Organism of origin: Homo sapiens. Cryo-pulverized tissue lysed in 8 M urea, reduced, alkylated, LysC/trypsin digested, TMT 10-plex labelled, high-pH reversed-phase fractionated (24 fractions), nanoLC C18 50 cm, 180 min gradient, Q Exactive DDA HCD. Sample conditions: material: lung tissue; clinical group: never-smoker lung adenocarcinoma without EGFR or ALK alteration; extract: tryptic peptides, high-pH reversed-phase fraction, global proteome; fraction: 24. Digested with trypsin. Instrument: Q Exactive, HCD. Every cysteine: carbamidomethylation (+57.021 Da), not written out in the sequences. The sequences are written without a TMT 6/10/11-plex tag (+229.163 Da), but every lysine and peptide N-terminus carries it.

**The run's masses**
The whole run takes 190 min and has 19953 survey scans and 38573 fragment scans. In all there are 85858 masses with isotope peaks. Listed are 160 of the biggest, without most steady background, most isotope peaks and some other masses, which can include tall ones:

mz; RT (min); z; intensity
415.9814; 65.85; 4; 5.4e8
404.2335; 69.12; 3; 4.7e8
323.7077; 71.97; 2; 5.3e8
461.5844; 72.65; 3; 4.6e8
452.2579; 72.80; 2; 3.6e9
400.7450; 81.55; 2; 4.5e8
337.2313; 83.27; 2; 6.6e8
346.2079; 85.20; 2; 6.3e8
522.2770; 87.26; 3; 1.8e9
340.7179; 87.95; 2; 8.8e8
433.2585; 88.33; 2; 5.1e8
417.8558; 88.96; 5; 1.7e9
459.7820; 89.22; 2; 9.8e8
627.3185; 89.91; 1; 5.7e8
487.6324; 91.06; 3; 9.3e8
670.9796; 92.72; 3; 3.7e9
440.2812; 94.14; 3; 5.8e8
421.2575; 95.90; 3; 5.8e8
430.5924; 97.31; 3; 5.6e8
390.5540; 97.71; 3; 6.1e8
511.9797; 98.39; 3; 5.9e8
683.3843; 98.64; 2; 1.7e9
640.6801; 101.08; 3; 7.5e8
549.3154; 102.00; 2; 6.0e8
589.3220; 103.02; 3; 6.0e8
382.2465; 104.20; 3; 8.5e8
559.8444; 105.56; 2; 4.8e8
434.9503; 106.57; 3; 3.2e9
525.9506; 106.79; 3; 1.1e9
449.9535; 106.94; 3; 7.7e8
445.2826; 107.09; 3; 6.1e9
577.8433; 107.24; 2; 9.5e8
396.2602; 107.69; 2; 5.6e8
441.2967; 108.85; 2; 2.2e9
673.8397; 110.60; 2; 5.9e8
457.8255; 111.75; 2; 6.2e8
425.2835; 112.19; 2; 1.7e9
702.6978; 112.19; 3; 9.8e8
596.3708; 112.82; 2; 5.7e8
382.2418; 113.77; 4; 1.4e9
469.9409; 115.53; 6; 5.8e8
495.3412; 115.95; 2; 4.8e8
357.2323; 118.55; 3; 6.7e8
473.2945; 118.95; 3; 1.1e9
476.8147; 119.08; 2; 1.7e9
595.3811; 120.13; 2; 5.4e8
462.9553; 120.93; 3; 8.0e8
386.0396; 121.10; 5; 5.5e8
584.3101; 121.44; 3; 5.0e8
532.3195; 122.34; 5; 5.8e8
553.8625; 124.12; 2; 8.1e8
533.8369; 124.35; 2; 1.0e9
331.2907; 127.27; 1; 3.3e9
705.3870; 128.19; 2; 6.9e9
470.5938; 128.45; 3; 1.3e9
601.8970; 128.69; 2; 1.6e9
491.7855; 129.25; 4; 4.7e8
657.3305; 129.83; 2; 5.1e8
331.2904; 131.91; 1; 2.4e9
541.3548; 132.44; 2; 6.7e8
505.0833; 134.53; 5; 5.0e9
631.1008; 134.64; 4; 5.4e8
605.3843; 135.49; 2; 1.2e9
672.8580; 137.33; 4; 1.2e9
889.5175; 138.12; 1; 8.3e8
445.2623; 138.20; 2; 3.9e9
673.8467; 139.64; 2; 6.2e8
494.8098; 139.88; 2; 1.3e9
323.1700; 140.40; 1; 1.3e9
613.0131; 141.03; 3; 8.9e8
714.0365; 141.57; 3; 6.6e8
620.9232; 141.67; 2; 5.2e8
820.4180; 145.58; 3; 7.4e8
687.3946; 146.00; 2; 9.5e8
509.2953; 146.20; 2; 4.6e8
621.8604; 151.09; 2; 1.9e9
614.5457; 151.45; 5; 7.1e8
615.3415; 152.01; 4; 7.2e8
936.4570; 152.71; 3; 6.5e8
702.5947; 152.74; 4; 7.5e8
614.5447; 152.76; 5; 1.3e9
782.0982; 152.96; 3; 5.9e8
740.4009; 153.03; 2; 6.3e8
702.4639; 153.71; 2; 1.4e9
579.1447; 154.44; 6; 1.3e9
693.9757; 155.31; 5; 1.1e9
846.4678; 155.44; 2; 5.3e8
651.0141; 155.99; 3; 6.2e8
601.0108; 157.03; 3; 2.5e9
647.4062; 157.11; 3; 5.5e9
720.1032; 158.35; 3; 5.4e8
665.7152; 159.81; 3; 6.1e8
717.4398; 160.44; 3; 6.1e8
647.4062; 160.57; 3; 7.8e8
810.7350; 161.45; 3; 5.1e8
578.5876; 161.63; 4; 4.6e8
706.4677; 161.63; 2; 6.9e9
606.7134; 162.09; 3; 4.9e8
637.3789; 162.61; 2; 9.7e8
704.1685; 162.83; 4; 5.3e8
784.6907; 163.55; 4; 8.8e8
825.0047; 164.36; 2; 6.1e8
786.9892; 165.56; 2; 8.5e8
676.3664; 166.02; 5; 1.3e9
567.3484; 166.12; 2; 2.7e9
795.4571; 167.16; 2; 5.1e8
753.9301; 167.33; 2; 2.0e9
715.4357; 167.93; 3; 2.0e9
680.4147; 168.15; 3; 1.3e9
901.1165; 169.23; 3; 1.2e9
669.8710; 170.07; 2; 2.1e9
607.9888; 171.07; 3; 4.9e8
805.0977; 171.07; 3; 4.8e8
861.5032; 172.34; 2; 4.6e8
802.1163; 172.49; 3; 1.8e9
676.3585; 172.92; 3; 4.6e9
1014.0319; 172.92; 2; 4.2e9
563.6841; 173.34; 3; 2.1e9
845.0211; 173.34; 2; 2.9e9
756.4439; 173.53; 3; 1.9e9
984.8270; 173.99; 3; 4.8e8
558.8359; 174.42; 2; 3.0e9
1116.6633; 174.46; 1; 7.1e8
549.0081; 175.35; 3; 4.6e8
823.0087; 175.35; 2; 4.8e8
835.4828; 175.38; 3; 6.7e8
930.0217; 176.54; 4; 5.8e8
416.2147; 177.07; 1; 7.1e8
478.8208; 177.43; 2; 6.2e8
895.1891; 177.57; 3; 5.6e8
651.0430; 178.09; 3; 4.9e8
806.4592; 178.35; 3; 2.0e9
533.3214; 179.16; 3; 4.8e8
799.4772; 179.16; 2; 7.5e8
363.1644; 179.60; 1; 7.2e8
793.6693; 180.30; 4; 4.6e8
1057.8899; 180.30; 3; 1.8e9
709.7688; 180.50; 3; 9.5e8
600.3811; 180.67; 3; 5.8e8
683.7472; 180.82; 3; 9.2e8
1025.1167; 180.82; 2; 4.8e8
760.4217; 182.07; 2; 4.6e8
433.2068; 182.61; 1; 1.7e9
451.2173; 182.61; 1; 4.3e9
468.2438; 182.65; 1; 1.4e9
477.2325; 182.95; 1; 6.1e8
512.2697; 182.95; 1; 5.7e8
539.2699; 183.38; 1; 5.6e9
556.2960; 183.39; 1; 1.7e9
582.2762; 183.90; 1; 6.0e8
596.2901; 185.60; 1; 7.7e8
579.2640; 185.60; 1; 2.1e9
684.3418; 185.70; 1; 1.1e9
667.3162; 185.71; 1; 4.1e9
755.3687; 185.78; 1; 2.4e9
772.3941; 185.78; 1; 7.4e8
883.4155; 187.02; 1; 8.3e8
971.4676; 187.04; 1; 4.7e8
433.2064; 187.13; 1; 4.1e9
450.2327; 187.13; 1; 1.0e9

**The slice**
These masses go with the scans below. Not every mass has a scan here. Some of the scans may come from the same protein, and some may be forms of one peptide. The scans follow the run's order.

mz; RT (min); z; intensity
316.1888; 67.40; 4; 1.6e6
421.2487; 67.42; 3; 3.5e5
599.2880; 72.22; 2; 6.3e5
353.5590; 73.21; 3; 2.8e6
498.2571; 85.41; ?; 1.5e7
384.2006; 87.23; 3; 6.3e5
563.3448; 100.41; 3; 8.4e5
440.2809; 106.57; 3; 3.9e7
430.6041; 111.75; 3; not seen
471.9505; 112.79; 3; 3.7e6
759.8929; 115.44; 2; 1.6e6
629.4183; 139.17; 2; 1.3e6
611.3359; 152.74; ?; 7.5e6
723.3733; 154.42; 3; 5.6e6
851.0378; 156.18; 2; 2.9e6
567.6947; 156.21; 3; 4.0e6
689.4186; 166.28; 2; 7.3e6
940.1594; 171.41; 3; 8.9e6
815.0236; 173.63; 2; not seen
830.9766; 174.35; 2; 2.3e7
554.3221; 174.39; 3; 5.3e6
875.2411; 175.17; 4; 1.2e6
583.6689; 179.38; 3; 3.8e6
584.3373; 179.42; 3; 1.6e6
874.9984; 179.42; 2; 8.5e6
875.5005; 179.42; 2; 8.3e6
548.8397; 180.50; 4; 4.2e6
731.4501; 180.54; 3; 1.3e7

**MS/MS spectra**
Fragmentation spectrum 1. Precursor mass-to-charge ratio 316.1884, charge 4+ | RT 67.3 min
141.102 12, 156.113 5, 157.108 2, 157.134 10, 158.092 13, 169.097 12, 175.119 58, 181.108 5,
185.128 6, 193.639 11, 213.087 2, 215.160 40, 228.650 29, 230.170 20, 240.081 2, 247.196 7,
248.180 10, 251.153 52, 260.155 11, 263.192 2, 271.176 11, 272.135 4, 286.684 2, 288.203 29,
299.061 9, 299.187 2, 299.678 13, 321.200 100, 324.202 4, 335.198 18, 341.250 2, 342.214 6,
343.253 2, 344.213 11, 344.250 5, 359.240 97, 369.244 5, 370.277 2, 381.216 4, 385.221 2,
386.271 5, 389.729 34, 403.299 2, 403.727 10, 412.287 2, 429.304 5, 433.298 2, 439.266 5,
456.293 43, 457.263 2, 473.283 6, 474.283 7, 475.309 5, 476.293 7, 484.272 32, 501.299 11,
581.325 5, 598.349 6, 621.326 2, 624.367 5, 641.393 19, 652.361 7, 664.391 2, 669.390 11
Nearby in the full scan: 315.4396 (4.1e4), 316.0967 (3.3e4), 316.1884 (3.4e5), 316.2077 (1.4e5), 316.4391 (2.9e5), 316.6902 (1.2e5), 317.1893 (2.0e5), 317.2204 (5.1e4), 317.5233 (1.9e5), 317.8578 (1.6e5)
Plausible peptides:
#1 RDPAHPALR	99%
Protein: Single Ig IL-1-related receptor (SIGIRR, Q6IA17)
Peak annotations: 175.119 y(1), 288.203 y(2), 359.240 y(3), 456.293 y(4), 228.650 y(4)^2+, 664.391 y(6), 386.271 b(1), 193.639 b(1)^2+, 501.299 b(2), 251.153 b(2)^2+, 598.349 b(3), 299.678 b(3)^2+, 669.390 b(4), 335.198 b(4)^2+, 403.727 b(5)^2+, 157.108 y(1)-H2O, 158.092 y(1)-NH3, 271.176 y(2)-NH3, 342.214 y(3)-NH3, 439.266 y(4)-NH3, 484.272 b(2)-NH3, 581.325 b(3)-NH3, 652.361 b(4)-NH3, 641.393 a(4), 141.102 internal-PA-CO, 157.134 internal-AL-CO, 169.097 internal-PA, 185.128 internal-AL, 213.087 internal-DP, 230.170 tag ion

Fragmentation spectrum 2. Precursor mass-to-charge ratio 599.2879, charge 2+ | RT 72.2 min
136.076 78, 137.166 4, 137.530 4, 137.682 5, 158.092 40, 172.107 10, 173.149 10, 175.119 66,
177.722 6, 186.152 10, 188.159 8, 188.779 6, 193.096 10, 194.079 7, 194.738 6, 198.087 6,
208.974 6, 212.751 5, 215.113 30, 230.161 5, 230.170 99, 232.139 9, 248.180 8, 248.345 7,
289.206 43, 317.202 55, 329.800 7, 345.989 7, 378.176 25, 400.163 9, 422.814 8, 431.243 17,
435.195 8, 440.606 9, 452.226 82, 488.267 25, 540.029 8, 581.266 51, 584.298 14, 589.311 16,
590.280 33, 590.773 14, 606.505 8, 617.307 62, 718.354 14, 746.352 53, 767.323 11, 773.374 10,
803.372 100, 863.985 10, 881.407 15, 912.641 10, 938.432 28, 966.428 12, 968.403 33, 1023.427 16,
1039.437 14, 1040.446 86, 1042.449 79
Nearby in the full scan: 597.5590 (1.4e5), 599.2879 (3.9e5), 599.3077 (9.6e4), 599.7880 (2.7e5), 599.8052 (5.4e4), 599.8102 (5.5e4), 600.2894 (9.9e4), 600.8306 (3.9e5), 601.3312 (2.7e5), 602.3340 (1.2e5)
Plausible peptides:
#1 SNGEEGYGR	99%
Protein: Anaphase-promoting complex subunit 5 (ANAPC5, Q9UJX4)
Peak annotations: 175.119 y(1), 232.139 y(2), 452.226 y(4), 581.266 y(5), 767.323 y(7), 317.202 b(1), 431.243 b(2), 488.267 b(3), 617.307 b(4), 746.352 b(5), 803.372 b(6), 966.428 b(7), 158.092 y(1)-NH3, 215.113 y(2)-NH3, 378.176 y(3)-NH3, 435.195 y(4)-NH3, 289.206 a(1), 589.311 a(4), 718.354 a(5), 590.280 parent-H2O^2+, 590.773 parent-NH3^2+, 136.076 Imm-Y, 230.170 tag ion

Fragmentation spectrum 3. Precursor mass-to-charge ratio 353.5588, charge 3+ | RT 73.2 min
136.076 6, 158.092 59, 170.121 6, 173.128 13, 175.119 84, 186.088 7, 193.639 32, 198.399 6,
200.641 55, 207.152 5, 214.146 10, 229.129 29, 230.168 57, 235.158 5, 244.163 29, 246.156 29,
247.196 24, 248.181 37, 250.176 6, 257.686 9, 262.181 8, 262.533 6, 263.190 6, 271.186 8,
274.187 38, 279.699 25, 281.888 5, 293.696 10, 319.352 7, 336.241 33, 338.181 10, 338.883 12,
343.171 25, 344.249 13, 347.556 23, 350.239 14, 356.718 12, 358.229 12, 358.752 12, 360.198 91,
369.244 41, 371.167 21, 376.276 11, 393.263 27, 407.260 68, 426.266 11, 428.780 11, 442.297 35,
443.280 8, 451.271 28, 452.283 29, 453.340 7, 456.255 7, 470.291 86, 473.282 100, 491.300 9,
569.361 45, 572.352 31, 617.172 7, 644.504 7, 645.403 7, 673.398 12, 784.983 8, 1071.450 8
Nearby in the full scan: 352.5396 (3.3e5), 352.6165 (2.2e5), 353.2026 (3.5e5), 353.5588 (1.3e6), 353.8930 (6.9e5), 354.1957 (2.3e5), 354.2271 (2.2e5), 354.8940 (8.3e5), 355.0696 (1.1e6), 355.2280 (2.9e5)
Plausible peptides:
#1 RTVLNAR	99%
Protein: Vacuolar ATPase assembly protein VMA22 (VMA22, Q96NT0)
Peak annotations: 175.119 y(1), 246.156 y(2), 360.198 y(3), 473.282 y(4), 572.352 y(5), 673.398 y(6), 193.639 b(1)^2+, 244.163 b(2)^2+, 293.696 b(3)^2+, 350.239 b(4)^2+, 407.260 b(5)^2+, 158.092 y(1)-NH3, 229.129 y(2)-NH3, 343.171 y(3)-NH3, 456.255 y(4)-NH3, 470.291 b(2)-NH3, 235.158 b(2)-H2O^2+, 569.361 b(3)-NH3, 347.556 parent-H2O^3+, 186.088 internal-NA, 230.168 tag ion

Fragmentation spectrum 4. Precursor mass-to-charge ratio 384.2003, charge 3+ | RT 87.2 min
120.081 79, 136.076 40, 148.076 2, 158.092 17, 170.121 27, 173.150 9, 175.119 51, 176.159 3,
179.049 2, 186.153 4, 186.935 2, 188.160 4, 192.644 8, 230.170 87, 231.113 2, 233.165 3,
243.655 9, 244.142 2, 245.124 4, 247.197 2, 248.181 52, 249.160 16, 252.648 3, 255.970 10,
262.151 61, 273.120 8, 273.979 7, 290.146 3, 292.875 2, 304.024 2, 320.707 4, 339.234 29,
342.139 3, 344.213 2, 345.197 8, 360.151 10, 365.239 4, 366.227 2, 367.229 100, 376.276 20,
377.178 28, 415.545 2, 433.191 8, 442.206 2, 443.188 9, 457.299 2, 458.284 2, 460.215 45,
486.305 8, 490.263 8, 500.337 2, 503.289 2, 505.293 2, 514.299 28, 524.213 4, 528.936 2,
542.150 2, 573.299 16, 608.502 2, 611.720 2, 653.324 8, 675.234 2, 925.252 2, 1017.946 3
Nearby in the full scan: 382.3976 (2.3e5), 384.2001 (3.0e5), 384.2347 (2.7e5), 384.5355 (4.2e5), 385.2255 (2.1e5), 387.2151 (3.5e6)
Plausible peptides:
#1 HFLM[+15.9949]SDR	99%
Protein: Beta-arrestin-2 (ARRB2, P32121)
Peak annotations: 175.119 y(1), 290.146 y(2), 377.178 y(3), 524.213 y(4), 367.229 b(1), 514.299 b(2), 158.092 y(1)-NH3, 273.120 y(2)-NH3, 360.151 y(3)-NH3, 460.215 y(4)-CH4SO, 573.299 y(5)-CH4SO, 339.234 a(1), 486.305 a(2), 120.081 Imm-F, 230.170 tag ion

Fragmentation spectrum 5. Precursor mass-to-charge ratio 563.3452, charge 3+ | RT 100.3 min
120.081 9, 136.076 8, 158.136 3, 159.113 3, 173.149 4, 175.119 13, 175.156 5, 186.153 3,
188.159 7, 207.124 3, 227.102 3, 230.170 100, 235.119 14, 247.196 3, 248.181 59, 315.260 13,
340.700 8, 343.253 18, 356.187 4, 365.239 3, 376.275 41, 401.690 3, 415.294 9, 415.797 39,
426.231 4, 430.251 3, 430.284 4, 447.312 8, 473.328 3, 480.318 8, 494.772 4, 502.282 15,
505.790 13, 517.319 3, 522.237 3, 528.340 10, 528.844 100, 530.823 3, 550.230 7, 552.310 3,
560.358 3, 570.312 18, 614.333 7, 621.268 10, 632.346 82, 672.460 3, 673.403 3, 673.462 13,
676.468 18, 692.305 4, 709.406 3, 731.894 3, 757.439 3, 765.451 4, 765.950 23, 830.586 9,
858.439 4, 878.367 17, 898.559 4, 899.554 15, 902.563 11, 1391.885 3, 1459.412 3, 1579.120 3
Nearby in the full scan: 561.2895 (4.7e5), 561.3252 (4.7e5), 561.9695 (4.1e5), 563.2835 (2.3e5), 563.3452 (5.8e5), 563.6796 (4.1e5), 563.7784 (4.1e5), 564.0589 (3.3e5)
Plausible peptides:
#1 LSSDPEPKK	95%
Protein: Protein RRP5 homolog (PDCD11, Q14690)
Peak annotations: 376.275 y(1), 830.586 y(3), 415.797 y(3)^2+, 480.318 y(4)^2+, 528.844 y(5)^2+, 343.253 b(1), 430.284 b(2), 517.319 b(3), 632.346 b(4), 858.439 b(6), 614.333 b(4)-H2O, 315.260 a(1), 230.170 tag ion

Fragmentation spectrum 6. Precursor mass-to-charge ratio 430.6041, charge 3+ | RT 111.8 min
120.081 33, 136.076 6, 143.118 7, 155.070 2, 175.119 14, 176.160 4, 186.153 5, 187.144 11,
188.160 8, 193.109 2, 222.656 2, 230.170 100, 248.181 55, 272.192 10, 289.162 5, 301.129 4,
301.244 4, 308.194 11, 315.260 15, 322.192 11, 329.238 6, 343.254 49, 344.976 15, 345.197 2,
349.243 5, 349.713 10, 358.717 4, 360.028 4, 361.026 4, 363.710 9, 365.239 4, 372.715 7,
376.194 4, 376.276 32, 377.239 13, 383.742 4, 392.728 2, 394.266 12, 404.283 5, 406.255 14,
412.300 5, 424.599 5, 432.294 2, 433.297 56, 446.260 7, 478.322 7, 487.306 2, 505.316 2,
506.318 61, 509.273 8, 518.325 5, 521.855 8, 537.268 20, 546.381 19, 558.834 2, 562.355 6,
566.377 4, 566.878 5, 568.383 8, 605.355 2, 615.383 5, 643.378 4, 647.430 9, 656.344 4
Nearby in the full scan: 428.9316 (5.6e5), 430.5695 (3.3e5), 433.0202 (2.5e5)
Plausible peptides:
#1 LYHTLGK	98%
Protein: Anaphase-promoting complex subunit 5 (ANAPC5, Q9UJX4)
Peak annotations: 376.276 y(1), 433.297 y(2), 546.381 y(3), 647.430 y(4), 343.254 b(1), 506.318 b(2), 643.378 b(3), 322.192 b(3)^2+, 372.715 b(4)^2+, 383.742 y(5)-H2O^2+, 363.710 b(4)-H2O^2+, 315.260 a(1), 478.322 a(2), 615.383 a(3), 424.599 parent-H2O^3+, 136.076 Imm-Y, 230.170 tag ion

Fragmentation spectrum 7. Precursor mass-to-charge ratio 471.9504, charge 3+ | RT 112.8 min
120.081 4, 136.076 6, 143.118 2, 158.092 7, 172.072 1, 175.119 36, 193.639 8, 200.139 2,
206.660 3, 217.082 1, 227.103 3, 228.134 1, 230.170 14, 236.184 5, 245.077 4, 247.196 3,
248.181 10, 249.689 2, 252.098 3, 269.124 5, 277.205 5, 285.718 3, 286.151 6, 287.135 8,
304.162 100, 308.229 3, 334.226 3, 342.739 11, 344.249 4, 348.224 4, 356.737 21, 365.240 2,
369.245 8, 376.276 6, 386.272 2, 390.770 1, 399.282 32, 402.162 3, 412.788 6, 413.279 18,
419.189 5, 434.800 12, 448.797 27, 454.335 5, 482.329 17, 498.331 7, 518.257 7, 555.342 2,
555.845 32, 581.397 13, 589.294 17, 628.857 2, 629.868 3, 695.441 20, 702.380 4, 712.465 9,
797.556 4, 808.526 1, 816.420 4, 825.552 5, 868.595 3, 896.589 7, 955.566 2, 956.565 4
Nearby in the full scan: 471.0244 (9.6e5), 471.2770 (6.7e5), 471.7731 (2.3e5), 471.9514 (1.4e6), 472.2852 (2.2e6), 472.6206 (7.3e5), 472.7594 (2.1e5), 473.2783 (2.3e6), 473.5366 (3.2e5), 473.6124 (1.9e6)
Plausible peptides:
#1 RLVNIAVDER	99%
Protein: Cartilage acidic protein 1 (CRTAC1, Q9NQ79)
Peak annotations: 175.119 y(1), 304.162 y(2), 419.189 y(3), 518.257 y(4), 589.294 y(5), 702.380 y(6), 816.420 y(7), 386.272 b(1), 193.639 b(1)^2+, 712.465 b(4), 356.737 b(4)^2+, 825.552 b(5), 413.279 b(5)^2+, 896.589 b(6), 448.797 b(6)^2+, 498.331 b(7)^2+, 555.845 b(8)^2+, 158.092 y(1)-NH3, 286.151 y(2)-H2O, 287.135 y(2)-NH3, 402.162 y(3)-NH3, 482.329 b(2)-NH3, 581.397 b(3)-NH3, 695.441 b(4)-NH3, 348.224 b(4)-NH3^2+, 808.526 b(5)-NH3, 797.556 a(5), 868.595 a(6), 200.139 internal-NI-CO, 217.082 internal-DE-CO, 228.134 internal-NI, 245.077 internal-DE, 230.170 tag ion

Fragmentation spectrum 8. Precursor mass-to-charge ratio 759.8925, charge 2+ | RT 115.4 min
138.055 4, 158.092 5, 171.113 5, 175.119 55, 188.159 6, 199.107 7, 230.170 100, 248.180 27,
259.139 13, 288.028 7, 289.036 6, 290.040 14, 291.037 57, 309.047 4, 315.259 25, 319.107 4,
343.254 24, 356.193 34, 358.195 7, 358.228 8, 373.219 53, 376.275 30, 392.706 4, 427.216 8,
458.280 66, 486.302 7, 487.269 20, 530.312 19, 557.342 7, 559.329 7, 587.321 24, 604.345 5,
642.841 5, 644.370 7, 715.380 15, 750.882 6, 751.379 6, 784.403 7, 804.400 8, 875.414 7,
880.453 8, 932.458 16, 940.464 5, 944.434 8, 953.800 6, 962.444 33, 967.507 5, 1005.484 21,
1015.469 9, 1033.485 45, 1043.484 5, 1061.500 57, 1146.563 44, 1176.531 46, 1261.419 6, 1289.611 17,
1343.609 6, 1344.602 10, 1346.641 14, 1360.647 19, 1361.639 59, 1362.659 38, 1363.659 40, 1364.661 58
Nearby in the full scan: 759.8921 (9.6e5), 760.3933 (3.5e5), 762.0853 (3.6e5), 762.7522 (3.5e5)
Plausible peptides:
#1 LDEQCSAIPTR	99%
Protein: Anaphase-promoting complex subunit 4 (ANAPC4, Q9UJX5)
Peak annotations: 175.119 y(1), 373.219 y(3), 486.302 y(4), 557.342 y(5), 644.370 y(6), 804.400 y(7), 932.458 y(8), 1061.500 y(9), 1176.531 y(10), 343.254 b(1), 458.280 b(2), 587.321 b(3), 715.380 b(4), 875.414 b(5), 962.444 b(6), 1033.485 b(7), 1146.563 b(8), 158.092 y(1)-NH3, 259.139 y(2)-NH3, 356.193 y(3)-NH3, 1043.484 y(9)-H2O, 944.434 b(6)-H2O, 1015.469 b(7)-H2O, 315.259 a(1), 559.329 a(3), 1005.484 a(7), 750.882 parent-H2O^2+, 751.379 parent-NH3^2+, 171.113 internal-PT-CO, 199.107 internal-PT, 319.107 internal-CSA, 230.170 tag ion

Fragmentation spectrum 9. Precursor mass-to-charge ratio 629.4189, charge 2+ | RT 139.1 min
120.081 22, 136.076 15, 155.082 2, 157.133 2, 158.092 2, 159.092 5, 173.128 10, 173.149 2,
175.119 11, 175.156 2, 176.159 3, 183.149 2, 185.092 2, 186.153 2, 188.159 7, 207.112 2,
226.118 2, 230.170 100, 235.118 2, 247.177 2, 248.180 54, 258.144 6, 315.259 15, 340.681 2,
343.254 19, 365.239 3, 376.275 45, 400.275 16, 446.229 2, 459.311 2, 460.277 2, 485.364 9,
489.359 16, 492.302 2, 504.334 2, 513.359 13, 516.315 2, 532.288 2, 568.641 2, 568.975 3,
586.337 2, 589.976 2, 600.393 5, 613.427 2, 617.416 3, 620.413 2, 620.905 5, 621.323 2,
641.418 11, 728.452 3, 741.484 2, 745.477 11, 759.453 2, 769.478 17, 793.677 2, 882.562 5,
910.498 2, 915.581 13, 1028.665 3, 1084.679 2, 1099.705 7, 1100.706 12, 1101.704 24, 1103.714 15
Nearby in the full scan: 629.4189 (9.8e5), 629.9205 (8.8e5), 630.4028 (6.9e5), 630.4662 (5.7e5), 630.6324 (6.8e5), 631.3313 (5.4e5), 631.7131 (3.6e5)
Plausible peptides:
#1 LGIQQLK	99%
Protein: Kinetochore protein Nuf2 (NUF2, Q9BZD4)
Peak annotations: 376.275 y(1), 489.359 y(2), 617.416 y(3), 745.477 y(4), 915.581 y(6), 343.254 b(1), 400.275 b(2), 513.359 b(3), 641.418 b(4), 769.478 b(5), 882.562 b(6), 600.393 y(3)-NH3, 728.452 y(4)-NH3, 315.259 a(1), 485.364 a(3), 613.427 a(4), 741.484 a(5), 620.413 parent-H2O^2+, 620.905 parent-NH3^2+, 230.170 tag ion

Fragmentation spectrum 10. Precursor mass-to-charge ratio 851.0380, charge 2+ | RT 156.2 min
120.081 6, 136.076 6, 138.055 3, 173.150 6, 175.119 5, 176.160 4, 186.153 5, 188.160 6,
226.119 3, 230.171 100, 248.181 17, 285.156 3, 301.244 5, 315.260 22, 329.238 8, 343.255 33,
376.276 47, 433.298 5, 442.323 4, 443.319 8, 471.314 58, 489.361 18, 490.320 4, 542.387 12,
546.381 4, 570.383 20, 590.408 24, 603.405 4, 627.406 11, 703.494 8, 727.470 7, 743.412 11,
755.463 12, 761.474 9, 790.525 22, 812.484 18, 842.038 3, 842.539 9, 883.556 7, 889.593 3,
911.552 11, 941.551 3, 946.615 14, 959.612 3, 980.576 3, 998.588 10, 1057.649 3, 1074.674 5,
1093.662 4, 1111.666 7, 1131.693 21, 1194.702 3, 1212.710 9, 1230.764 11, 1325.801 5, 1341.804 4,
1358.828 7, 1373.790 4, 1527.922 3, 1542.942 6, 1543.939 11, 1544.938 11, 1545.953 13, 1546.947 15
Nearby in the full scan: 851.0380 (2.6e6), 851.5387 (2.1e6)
Plausible peptides:
#1 LQVGQGVSLTLK	99%
Protein: Protein RRP5 homolog (PDCD11, Q14690)
Peak annotations: 376.276 y(1), 489.361 y(2), 590.408 y(3), 703.494 y(4), 790.525 y(5), 889.593 y(6), 946.615 y(7), 1074.674 y(8), 1131.693 y(9), 1230.764 y(10), 1358.828 y(11), 343.255 b(1), 471.314 b(2), 570.383 b(3), 627.406 b(4), 755.463 b(5), 812.484 b(6), 911.552 b(7), 998.588 b(8), 1111.666 b(9), 1212.710 b(10), 1325.801 b(11), 1057.649 y(8)-NH3, 1341.804 y(11)-NH3, 980.576 b(8)-H2O, 1093.662 b(9)-H2O, 1194.702 b(10)-H2O, 315.260 a(1), 443.319 a(2), 542.387 a(3), 727.470 a(5), 883.556 a(7), 842.038 parent-H2O^2+, 285.156 internal-QVG, 230.171 tag ion

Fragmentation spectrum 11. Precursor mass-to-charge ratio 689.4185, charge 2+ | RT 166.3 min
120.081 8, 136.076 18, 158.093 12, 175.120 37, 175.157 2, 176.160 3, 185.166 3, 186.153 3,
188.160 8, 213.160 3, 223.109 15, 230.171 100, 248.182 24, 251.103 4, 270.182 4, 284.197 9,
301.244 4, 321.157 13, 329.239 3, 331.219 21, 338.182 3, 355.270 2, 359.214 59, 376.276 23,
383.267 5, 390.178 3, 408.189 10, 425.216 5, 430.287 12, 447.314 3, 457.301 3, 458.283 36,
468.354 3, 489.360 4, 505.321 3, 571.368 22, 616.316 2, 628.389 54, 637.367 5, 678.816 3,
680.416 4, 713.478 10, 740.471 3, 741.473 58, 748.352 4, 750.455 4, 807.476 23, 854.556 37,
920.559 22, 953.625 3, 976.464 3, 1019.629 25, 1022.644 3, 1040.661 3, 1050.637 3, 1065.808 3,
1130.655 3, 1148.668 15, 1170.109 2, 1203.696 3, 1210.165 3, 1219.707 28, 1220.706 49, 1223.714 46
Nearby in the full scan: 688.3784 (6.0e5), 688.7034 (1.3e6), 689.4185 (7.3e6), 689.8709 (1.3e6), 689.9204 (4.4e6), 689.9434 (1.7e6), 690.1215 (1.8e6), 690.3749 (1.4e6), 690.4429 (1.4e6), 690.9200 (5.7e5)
Plausible peptides:
#1 EVLGILVSYR	99%
Protein: Beta-arrestin-2 (ARRB2, P32121)
Peak annotations: 175.120 y(1), 338.182 y(2), 425.216 y(3), 637.367 y(5), 750.455 y(6), 807.476 y(7), 920.559 y(8), 1019.629 y(9), 359.214 b(1), 458.283 b(2), 571.368 b(3), 628.389 b(4), 741.473 b(5), 854.556 b(6), 953.625 b(7), 1040.661 b(8), 158.093 y(1)-NH3, 321.157 y(2)-NH3, 408.189 y(3)-NH3, 1022.644 b(8)-H2O, 331.219 a(1), 430.287 a(2), 713.478 a(5), 680.416 parent-H2O^2+, 185.166 internal-VL-CO, 213.160 internal-VL, 223.109 internal-SY-CO, 251.103 internal-SY, 270.182 internal-VLG, 284.197 internal-LGI, 383.267 internal-VLGI, 136.076 Imm-Y, 230.171 tag ion

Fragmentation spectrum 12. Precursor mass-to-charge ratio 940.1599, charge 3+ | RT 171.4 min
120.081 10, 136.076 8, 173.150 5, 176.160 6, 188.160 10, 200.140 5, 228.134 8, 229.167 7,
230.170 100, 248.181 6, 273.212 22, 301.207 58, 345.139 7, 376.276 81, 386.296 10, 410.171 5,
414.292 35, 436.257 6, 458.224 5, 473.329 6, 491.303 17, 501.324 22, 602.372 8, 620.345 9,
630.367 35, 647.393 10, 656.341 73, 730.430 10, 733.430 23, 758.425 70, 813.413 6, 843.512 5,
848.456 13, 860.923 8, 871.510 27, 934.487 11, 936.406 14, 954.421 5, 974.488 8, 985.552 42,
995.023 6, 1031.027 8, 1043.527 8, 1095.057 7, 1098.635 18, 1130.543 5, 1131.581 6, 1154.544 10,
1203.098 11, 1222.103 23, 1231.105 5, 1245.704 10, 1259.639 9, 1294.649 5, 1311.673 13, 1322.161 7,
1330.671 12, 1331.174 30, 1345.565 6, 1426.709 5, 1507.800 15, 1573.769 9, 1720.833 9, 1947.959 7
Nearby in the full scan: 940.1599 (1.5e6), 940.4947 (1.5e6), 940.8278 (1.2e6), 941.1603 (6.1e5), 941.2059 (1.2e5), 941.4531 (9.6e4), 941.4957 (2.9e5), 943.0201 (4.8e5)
Plausible peptides:
#1 ALSEQINIFFDYSGRDLEDK	99%
Protein: Cytoplasmic dynein 1 intermediate chain 2 (DYNC1I2, Q13409)
Peak annotations: 376.276 y(1), 491.303 y(2), 620.345 y(3), 733.430 y(4), 848.456 y(5), 1311.673 y(9), 656.341 y(9)^2+, 1426.709 y(10), 1573.769 y(11), 1720.833 y(12), 860.923 y(12)^2+, 1947.959 y(14), 974.488 y(14)^2+, 1031.027 y(15)^2+, 1095.057 y(16)^2+, 1203.098 y(18)^2+, 1259.639 y(19)^2+, 301.207 b(1), 414.292 b(2), 501.324 b(3), 630.367 b(4), 758.425 b(5), 871.510 b(6), 985.552 b(7), 1098.635 b(8), 1245.704 b(9), 1507.800 b(11), 1043.527 b(16)^2+, 1222.103 b(19)^2+, 1131.581 y(8)-NH3, 1294.649 y(9)-NH3, 273.212 a(1), 386.296 a(2), 473.329 a(3), 602.372 a(4), 730.430 a(5), 843.512 a(6), 934.487 parent-NH3^3+, 200.140 internal-IN-CO, 228.134 internal-IN, 345.139 internal-SEQ, 410.171 internal-FFD, 458.224 internal-LSEQ, 120.081 Imm-F, 136.076 Imm-Y, 230.170 tag ion

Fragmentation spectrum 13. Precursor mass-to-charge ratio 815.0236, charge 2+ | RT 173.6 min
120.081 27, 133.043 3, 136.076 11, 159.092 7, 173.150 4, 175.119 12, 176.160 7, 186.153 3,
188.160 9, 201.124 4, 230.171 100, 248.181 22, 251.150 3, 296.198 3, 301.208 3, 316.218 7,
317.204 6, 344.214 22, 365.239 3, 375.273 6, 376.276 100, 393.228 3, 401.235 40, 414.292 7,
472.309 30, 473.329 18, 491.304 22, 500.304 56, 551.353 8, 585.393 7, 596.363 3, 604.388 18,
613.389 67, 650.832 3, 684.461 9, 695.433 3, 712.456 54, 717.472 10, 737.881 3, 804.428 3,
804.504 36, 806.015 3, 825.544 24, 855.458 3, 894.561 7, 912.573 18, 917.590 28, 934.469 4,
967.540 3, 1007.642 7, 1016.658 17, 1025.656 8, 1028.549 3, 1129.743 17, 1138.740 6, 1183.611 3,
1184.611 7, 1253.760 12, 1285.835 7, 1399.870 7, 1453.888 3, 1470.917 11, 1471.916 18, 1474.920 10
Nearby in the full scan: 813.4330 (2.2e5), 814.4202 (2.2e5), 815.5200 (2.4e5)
Plausible peptides:
#1 NGVLVLSLLDK	99%
Protein: Caveolae-associated protein 1 (CAVIN1, Q6NZI2)
Peak annotations: 376.276 y(1), 491.304 y(2), 604.388 y(3), 717.472 y(4), 804.504 y(5), 917.590 y(6), 1016.658 y(7), 1129.743 y(8), 1285.835 y(10), 344.214 b(1), 401.235 b(2), 500.304 b(3), 613.389 b(4), 712.456 b(5), 825.544 b(6), 912.573 b(7), 1025.656 b(8), 1138.740 b(9), 1253.760 b(10), 596.363 b(4)-NH3, 695.433 b(5)-NH3, 894.561 b(7)-H2O, 1007.642 b(8)-H2O, 316.218 a(1), 472.309 a(3), 585.393 a(4), 684.461 a(5), 806.015 parent-H2O^2+, 201.124 internal-LS, 230.171 tag ion

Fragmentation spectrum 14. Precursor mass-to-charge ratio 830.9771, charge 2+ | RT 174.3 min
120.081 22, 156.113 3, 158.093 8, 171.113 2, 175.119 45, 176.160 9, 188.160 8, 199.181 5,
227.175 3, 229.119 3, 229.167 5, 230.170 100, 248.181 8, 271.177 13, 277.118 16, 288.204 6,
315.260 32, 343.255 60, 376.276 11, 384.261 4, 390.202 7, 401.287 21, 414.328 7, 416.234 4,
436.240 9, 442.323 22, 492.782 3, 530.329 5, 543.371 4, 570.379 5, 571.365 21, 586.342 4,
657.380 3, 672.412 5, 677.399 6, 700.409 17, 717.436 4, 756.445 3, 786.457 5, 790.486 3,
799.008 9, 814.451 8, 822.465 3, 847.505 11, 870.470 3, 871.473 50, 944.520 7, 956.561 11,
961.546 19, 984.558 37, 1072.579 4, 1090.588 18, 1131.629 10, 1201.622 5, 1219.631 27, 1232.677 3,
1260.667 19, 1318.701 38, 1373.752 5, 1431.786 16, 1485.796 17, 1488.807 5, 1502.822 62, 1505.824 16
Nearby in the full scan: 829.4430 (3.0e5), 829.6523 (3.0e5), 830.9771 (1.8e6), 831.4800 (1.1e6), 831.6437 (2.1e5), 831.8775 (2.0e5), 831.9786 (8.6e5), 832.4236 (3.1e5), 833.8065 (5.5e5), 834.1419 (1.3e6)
Plausible peptides:
#1 LVEENGIFELLR	99%
Protein: Plakophilin-3 (PKP3, Q9Y446)
Peak annotations: 175.119 y(1), 288.204 y(2), 401.287 y(3), 530.329 y(4), 677.399 y(5), 790.486 y(6), 847.505 y(7), 961.546 y(8), 1090.588 y(9), 1219.631 y(10), 1318.701 y(11), 343.255 b(1), 442.323 b(2), 571.365 b(3), 700.409 b(4), 814.451 b(5), 871.473 b(6), 984.558 b(7), 1131.629 b(8), 1260.667 b(9), 1373.752 b(10), 158.093 y(1)-NH3, 271.177 y(2)-NH3, 384.261 y(3)-NH3, 944.520 y(8)-NH3, 1072.579 y(9)-H2O, 1201.622 y(10)-H2O, 315.260 a(1), 414.328 a(2), 543.371 a(3), 672.412 a(4), 786.457 a(5), 956.561 a(7), 1232.677 a(9), 822.465 parent-NH3^2+, 171.113 internal-GI, 199.181 internal-LL-CO, 227.175 internal-LL, 229.119 internal-VE, 277.118 internal-FE, 390.202 internal-IFE, 120.081 Imm-F, 230.170 tag ion

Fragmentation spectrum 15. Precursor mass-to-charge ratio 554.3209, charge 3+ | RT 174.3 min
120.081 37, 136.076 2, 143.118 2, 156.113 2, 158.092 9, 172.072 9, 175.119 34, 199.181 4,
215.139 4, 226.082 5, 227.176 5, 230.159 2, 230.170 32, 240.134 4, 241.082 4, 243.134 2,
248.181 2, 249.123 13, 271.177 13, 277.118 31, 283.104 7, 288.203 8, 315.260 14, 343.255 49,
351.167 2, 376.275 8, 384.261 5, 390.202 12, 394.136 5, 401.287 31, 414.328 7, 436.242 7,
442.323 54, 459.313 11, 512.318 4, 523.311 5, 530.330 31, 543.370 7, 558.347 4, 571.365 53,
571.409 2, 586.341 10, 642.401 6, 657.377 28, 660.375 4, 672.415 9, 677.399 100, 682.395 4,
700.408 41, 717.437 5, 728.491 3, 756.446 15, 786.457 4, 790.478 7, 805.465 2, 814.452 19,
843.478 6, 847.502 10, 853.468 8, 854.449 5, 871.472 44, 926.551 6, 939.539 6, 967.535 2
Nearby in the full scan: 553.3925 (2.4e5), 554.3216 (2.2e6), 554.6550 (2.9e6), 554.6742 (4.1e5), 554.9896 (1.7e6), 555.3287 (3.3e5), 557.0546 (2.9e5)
The same neutral mass as scan 14, at another charge and at about the same time. Shared peaks include scan 14's b(6), y(1), y(2), y(3), y(4), y(5), y(6) and y(7).
Plausible peptides:
#1 LVEENGIFELLR	99%
Protein: Plakophilin-3 (PKP3, Q9Y446)
Peak annotations: 175.119 y(1), 288.203 y(2), 401.287 y(3), 530.330 y(4), 677.399 y(5), 790.478 y(6), 847.502 y(7), 343.255 b(1), 442.323 b(2), 571.365 b(3), 700.408 b(4), 814.452 b(5), 871.472 b(6), 158.092 y(1)-NH3, 271.177 y(2)-NH3, 384.261 y(3)-NH3, 512.318 y(4)-H2O, 660.375 y(5)-NH3, 682.395 b(4)-H2O, 853.468 b(6)-H2O, 854.449 b(6)-NH3, 967.535 b(7)-NH3, 315.260 a(1), 414.328 a(2), 543.370 a(3), 672.415 a(4), 786.457 a(5), 843.478 a(6), 172.072 internal-NG, 199.181 internal-LL-CO, 215.139 internal-EL-CO, 227.176 internal-LL, 243.134 internal-EL, 249.123 internal-FE-CO, 277.118 internal-FE, 390.202 internal-IFE, 120.081 Imm-F, 230.170 tag ion

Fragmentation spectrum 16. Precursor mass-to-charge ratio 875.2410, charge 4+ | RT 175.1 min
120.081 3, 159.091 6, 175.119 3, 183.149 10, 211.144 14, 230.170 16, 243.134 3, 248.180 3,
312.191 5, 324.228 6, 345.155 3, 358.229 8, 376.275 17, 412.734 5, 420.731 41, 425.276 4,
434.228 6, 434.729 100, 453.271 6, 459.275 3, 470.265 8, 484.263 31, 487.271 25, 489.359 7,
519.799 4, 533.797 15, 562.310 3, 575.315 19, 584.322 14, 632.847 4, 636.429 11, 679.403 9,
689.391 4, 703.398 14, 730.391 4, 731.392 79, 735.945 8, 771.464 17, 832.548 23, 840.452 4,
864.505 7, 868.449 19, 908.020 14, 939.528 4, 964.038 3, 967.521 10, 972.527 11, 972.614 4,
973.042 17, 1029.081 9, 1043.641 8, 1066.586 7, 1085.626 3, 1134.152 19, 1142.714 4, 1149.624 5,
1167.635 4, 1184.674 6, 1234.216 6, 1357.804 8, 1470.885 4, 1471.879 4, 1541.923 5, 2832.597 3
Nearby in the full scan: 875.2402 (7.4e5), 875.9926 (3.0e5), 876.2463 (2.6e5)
Plausible peptides:
#1 QEPFHVVTPLLESWALSQVAGM[+15.9949]PVFLK	99%
Protein: Serine dehydratase-like (SDSL, Q96GA7)
Peak annotations: 376.275 y(1), 489.359 y(2), 636.429 y(3), 832.548 y(5), 358.229 b(1), 487.271 b(2), 584.322 b(3), 731.392 b(4), 868.449 b(5), 434.729 b(5)^2+, 967.521 b(6), 484.263 b(6)^2+, 1066.586 b(7), 533.797 b(7)^2+, 1167.635 b(8), 632.847 b(9)^2+, 689.391 b(10)^2+, 1043.641 y(8)-CH4SO, 1142.714 y(9)-CH4SO, 1357.804 y(11)-CH4SO, 1470.885 y(12)-CH4SO, 1541.923 y(13)-CH4SO, 1149.624 b(8)-H2O, 575.315 b(8)-H2O^2+, 459.275 a(2), 703.398 a(4), 840.452 a(5), 939.528 a(6), 183.149 internal-PL-CO, 211.144 internal-PL, 243.134 internal-LE, 312.191 internal-TPL, 324.228 internal-PLL, 345.155 internal-SWA, 425.276 internal-TPLL, 453.271 internal-PLLE, 120.081 Imm-F, 159.091 Imm-W, 230.170 tag ion, 1471.879 y(12)-CH4SO iso1

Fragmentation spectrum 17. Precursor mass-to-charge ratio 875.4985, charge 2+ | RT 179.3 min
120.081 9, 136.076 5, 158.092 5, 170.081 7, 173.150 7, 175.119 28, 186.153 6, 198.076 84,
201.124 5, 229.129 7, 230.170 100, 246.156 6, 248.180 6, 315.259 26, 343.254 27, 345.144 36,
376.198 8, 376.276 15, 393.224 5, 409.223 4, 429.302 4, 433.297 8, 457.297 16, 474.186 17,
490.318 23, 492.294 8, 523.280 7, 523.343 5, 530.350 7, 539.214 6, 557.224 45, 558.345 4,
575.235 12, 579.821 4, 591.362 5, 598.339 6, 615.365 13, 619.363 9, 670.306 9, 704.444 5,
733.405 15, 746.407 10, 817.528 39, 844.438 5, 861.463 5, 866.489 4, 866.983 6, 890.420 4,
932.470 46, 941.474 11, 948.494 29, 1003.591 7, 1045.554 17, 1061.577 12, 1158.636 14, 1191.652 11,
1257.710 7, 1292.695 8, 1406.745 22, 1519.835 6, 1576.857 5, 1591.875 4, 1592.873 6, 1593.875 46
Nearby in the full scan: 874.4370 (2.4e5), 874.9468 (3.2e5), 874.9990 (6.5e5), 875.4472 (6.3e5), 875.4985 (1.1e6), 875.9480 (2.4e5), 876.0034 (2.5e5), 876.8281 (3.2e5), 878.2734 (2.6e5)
Plausible peptides:
#1 INTGMADILVVFAR picked at isotope +1	99%
Protein: Macrophage metalloelastase (MMP12, P39900)
Peak annotations: 175.119 y(1), 246.156 y(2), 393.224 y(3), 492.294 y(4), 591.362 y(5), 704.444 y(6), 817.528 y(7), 1003.591 y(9), 1191.652 y(11), 1292.695 y(12), 1406.745 y(13), 343.254 b(1), 457.297 b(2), 558.345 b(3), 615.365 b(4), 746.407 b(5), 932.470 b(7), 1045.554 b(8), 1158.636 b(9), 1257.710 b(10), 158.092 y(1)-NH3, 229.129 y(2)-NH3, 376.198 y(3)-NH3, 598.339 b(4)-NH3, 315.259 a(1), 429.302 a(2), 530.350 a(3), 866.489 parent-NH3^2+, 120.081 Imm-F, 230.170 tag ion, 866.983 parent-NH3^2+ iso1

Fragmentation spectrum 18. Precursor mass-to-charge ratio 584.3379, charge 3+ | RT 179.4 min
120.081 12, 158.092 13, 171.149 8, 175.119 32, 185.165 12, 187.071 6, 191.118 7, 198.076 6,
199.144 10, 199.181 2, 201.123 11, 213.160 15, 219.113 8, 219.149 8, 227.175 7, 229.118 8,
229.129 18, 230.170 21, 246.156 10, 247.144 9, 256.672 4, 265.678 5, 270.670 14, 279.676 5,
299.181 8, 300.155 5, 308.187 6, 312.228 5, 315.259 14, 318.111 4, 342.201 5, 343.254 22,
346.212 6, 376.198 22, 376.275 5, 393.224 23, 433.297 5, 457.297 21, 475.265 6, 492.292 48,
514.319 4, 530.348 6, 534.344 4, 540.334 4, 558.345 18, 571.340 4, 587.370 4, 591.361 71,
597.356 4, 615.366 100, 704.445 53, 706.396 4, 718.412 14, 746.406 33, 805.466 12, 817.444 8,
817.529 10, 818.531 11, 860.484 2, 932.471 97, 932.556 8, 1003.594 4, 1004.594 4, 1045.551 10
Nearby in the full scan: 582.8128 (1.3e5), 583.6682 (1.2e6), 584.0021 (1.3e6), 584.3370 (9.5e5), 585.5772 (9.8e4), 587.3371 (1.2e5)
Plausible peptides:
#1 INTGMADILVVFAR picked at isotope +2	99%
Protein: Macrophage metalloelastase (MMP12, P39900)
Peak annotations: 175.119 y(1), 246.156 y(2), 393.224 y(3), 492.292 y(4), 591.361 y(5), 704.445 y(6), 817.529 y(7), 932.556 y(8), 1003.594 y(9), 343.254 b(1), 457.297 b(2), 558.345 b(3), 615.366 b(4), 746.406 b(5), 817.444 b(6), 932.471 b(7), 1045.551 b(8), 158.092 y(1)-NH3, 229.129 y(2)-NH3, 376.198 y(3)-NH3, 475.265 y(4)-NH3, 540.334 b(3)-H2O, 597.356 b(4)-H2O, 315.259 a(1), 530.348 a(3), 587.370 a(4), 718.412 a(5), 171.149 internal-VV-CO, 185.165 internal-LV-CO, 187.071 internal-AD, 191.118 internal-FA-CO, 199.144 internal-VV, 199.181 internal-IL-CO, 201.123 internal-DI-CO, 213.160 internal-LV, 219.113 internal-FA, 219.149 internal-VF-CO, 227.175 internal-IL, 229.118 internal-DI, 247.144 internal-VF, 300.155 internal-ADI, 312.228 internal-LVV, 318.111 internal-MAD, 342.201 internal-DIL, 346.212 internal-VVF, 120.081 Imm-F, 230.170 tag ion, 818.531 y(7) iso1, 1004.594 y(9) iso1

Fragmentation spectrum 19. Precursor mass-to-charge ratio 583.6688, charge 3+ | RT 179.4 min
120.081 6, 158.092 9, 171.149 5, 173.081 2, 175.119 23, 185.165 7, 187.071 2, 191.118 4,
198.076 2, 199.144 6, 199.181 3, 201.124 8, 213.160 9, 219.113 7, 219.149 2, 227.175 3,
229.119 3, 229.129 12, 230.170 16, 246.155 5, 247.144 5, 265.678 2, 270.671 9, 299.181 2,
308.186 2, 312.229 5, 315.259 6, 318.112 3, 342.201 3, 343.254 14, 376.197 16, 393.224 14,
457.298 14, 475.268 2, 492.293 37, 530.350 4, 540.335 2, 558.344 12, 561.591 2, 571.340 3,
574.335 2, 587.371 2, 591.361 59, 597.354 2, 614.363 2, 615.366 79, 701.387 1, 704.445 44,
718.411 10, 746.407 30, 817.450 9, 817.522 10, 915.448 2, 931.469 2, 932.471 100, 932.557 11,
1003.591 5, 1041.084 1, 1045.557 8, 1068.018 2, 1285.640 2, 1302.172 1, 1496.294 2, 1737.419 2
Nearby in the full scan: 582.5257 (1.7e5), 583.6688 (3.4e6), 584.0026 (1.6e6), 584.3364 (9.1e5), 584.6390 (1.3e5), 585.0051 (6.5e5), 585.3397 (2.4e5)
Plausible peptides:
#1 INTGMADILVVFAR	99%
Protein: Macrophage metalloelastase (MMP12, P39900)
Peak annotations: 175.119 y(1), 246.155 y(2), 393.224 y(3), 492.293 y(4), 591.361 y(5), 704.445 y(6), 817.522 y(7), 932.557 y(8), 1003.591 y(9), 343.254 b(1), 457.298 b(2), 558.344 b(3), 615.366 b(4), 746.407 b(5), 817.450 b(6), 932.471 b(7), 1045.557 b(8), 158.092 y(1)-NH3, 229.129 y(2)-NH3, 376.197 y(3)-NH3, 475.268 y(4)-NH3, 574.335 y(5)-NH3, 540.335 b(3)-H2O, 597.354 b(4)-H2O, 915.448 b(7)-NH3, 315.259 a(1), 530.350 a(3), 587.371 a(4), 718.411 a(5), 171.149 internal-VV-CO, 185.165 internal-LV-CO, 187.071 internal-AD, 191.118 internal-FA-CO, 199.144 internal-VV, 199.181 internal-IL-CO, 201.124 internal-DI-CO, 213.160 internal-LV, 219.113 internal-FA, 219.149 internal-VF-CO, 227.175 internal-IL, 229.119 internal-DI, 247.144 internal-VF, 312.229 internal-LVV, 318.112 internal-MAD, 342.201 internal-DIL, 120.081 Imm-F, 230.170 tag ion

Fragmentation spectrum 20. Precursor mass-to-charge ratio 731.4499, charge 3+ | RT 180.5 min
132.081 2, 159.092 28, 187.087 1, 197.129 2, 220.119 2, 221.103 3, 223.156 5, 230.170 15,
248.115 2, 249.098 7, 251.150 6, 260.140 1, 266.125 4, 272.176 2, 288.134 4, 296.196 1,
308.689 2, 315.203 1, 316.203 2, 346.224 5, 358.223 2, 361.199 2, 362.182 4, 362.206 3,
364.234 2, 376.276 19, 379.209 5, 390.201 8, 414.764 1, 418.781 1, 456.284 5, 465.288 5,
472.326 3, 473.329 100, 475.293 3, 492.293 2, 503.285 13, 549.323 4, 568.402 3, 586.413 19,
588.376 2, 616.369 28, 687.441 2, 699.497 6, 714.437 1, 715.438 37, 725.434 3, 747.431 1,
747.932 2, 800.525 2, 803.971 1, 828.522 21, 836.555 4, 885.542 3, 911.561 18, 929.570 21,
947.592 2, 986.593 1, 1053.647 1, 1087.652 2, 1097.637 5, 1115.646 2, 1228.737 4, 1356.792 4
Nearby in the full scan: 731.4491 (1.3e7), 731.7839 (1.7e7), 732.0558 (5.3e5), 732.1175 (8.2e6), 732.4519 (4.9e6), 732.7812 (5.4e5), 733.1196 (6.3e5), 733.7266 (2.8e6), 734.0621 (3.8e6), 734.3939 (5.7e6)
Plausible peptides:
#1 CILVITWIQHLIPK	99%
Protein: Proteasome activator complex subunit 2 (PSME2, Q9UL46)
Peak annotations: 376.276 y(1), 473.329 y(2), 586.413 y(3), 699.497 y(4), 836.555 y(5), 418.781 y(5)^2+, 390.201 b(1), 503.285 b(2), 616.369 b(3), 715.438 b(4), 828.522 b(5), 929.570 b(6), 1115.646 b(7), 1228.737 b(8), 1356.792 b(9), 747.431 b(10)^2+, 803.971 b(11)^2+, 568.402 y(3)-H2O, 947.592 y(6)-NH3, 911.561 b(6)-H2O, 1097.637 b(7)-H2O, 362.206 a(1), 475.293 a(2), 588.376 a(3), 687.441 a(4), 800.525 a(5), 1087.652 a(7), 223.156 internal-HL-CO, 251.150 internal-HL, 260.140 internal-TW-CO, 266.125 internal-QH, 288.134 internal-TW, 364.234 internal-HLI, 379.209 internal-IQH, 492.293 internal-IQHL, 159.092 Imm-W, 230.170 tag ion, 747.932 b(10)^2+ iso1

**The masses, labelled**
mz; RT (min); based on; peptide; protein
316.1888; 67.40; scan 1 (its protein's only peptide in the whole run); RDPAHPALR; SIGIRR (rests on one peptide)
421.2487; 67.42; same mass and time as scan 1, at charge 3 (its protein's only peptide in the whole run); RDPAHPALR; SIGIRR (rests on one peptide)
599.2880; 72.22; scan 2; SNGEEGYGR; ANAPC5
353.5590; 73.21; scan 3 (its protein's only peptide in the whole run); RTVLNAR; VMA22 (rests on one peptide)
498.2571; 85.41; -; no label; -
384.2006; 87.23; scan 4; HFLM[+15.9949]SDR; ARRB2
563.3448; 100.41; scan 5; LSSDPEPKK; PDCD11
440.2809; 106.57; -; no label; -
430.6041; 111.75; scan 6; LYHTLGK; ANAPC5
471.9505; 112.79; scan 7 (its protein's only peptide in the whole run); RLVNIAVDER; CRTAC1 (rests on one peptide)
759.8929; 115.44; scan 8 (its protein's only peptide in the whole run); LDEQCSAIPTR; ANAPC4 (rests on one peptide)
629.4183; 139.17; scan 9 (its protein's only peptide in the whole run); LGIQQLK; NUF2 (rests on one peptide)
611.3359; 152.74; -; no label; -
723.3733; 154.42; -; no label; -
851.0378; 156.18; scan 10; LQVGQGVSLTLK; PDCD11
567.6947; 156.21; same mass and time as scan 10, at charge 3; LQVGQGVSLTLK; PDCD11
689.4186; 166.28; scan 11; EVLGILVSYR; ARRB2
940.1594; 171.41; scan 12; ALSEQINIFFDYSGRDLEDK; DYNC1I2
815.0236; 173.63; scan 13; NGVLVLSLLDK; CAVIN1
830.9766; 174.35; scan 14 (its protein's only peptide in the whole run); LVEENGIFELLR; PKP3 (rests on one peptide)
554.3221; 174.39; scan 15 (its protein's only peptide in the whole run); LVEENGIFELLR; PKP3 (rests on one peptide)
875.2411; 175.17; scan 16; QEPFHVVTPLLESWALSQVAGM[+15.9949]PVFLK; SDSL
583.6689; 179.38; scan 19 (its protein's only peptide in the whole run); INTGMADILVVFAR; MMP12 (rests on one peptide)
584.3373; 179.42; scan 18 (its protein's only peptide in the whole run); INTGMADILVVFAR picked at isotope +2; MMP12 (rests on one peptide)
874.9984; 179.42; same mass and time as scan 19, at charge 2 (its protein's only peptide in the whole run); INTGMADILVVFAR; MMP12 (rests on one peptide)
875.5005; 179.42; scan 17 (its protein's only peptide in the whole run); INTGMADILVVFAR picked at isotope +1; MMP12 (rests on one peptide)
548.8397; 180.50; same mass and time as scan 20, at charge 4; CILVITWIQHLIPK; PSME2
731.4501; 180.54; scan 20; CILVITWIQHLIPK; PSME2

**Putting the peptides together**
- Scans 2 and 6: 2 peptides of Anaphase-promoting complex subunit 5 (ANAPC5, Q9UJX4). These scans cover residues 290-298 and 720-726 of its 755 residues.
- Scans 4 and 11: 2 peptides of Beta-arrestin-2 (ARRB2, P32121). These scans cover residues 190-196 and 314-323 of its 409 residues.
- Scans 5 and 10: 2 peptides of Protein RRP5 homolog (PDCD11, Q14690). These scans cover residues 612-620 and 970-981 of its 1871 residues.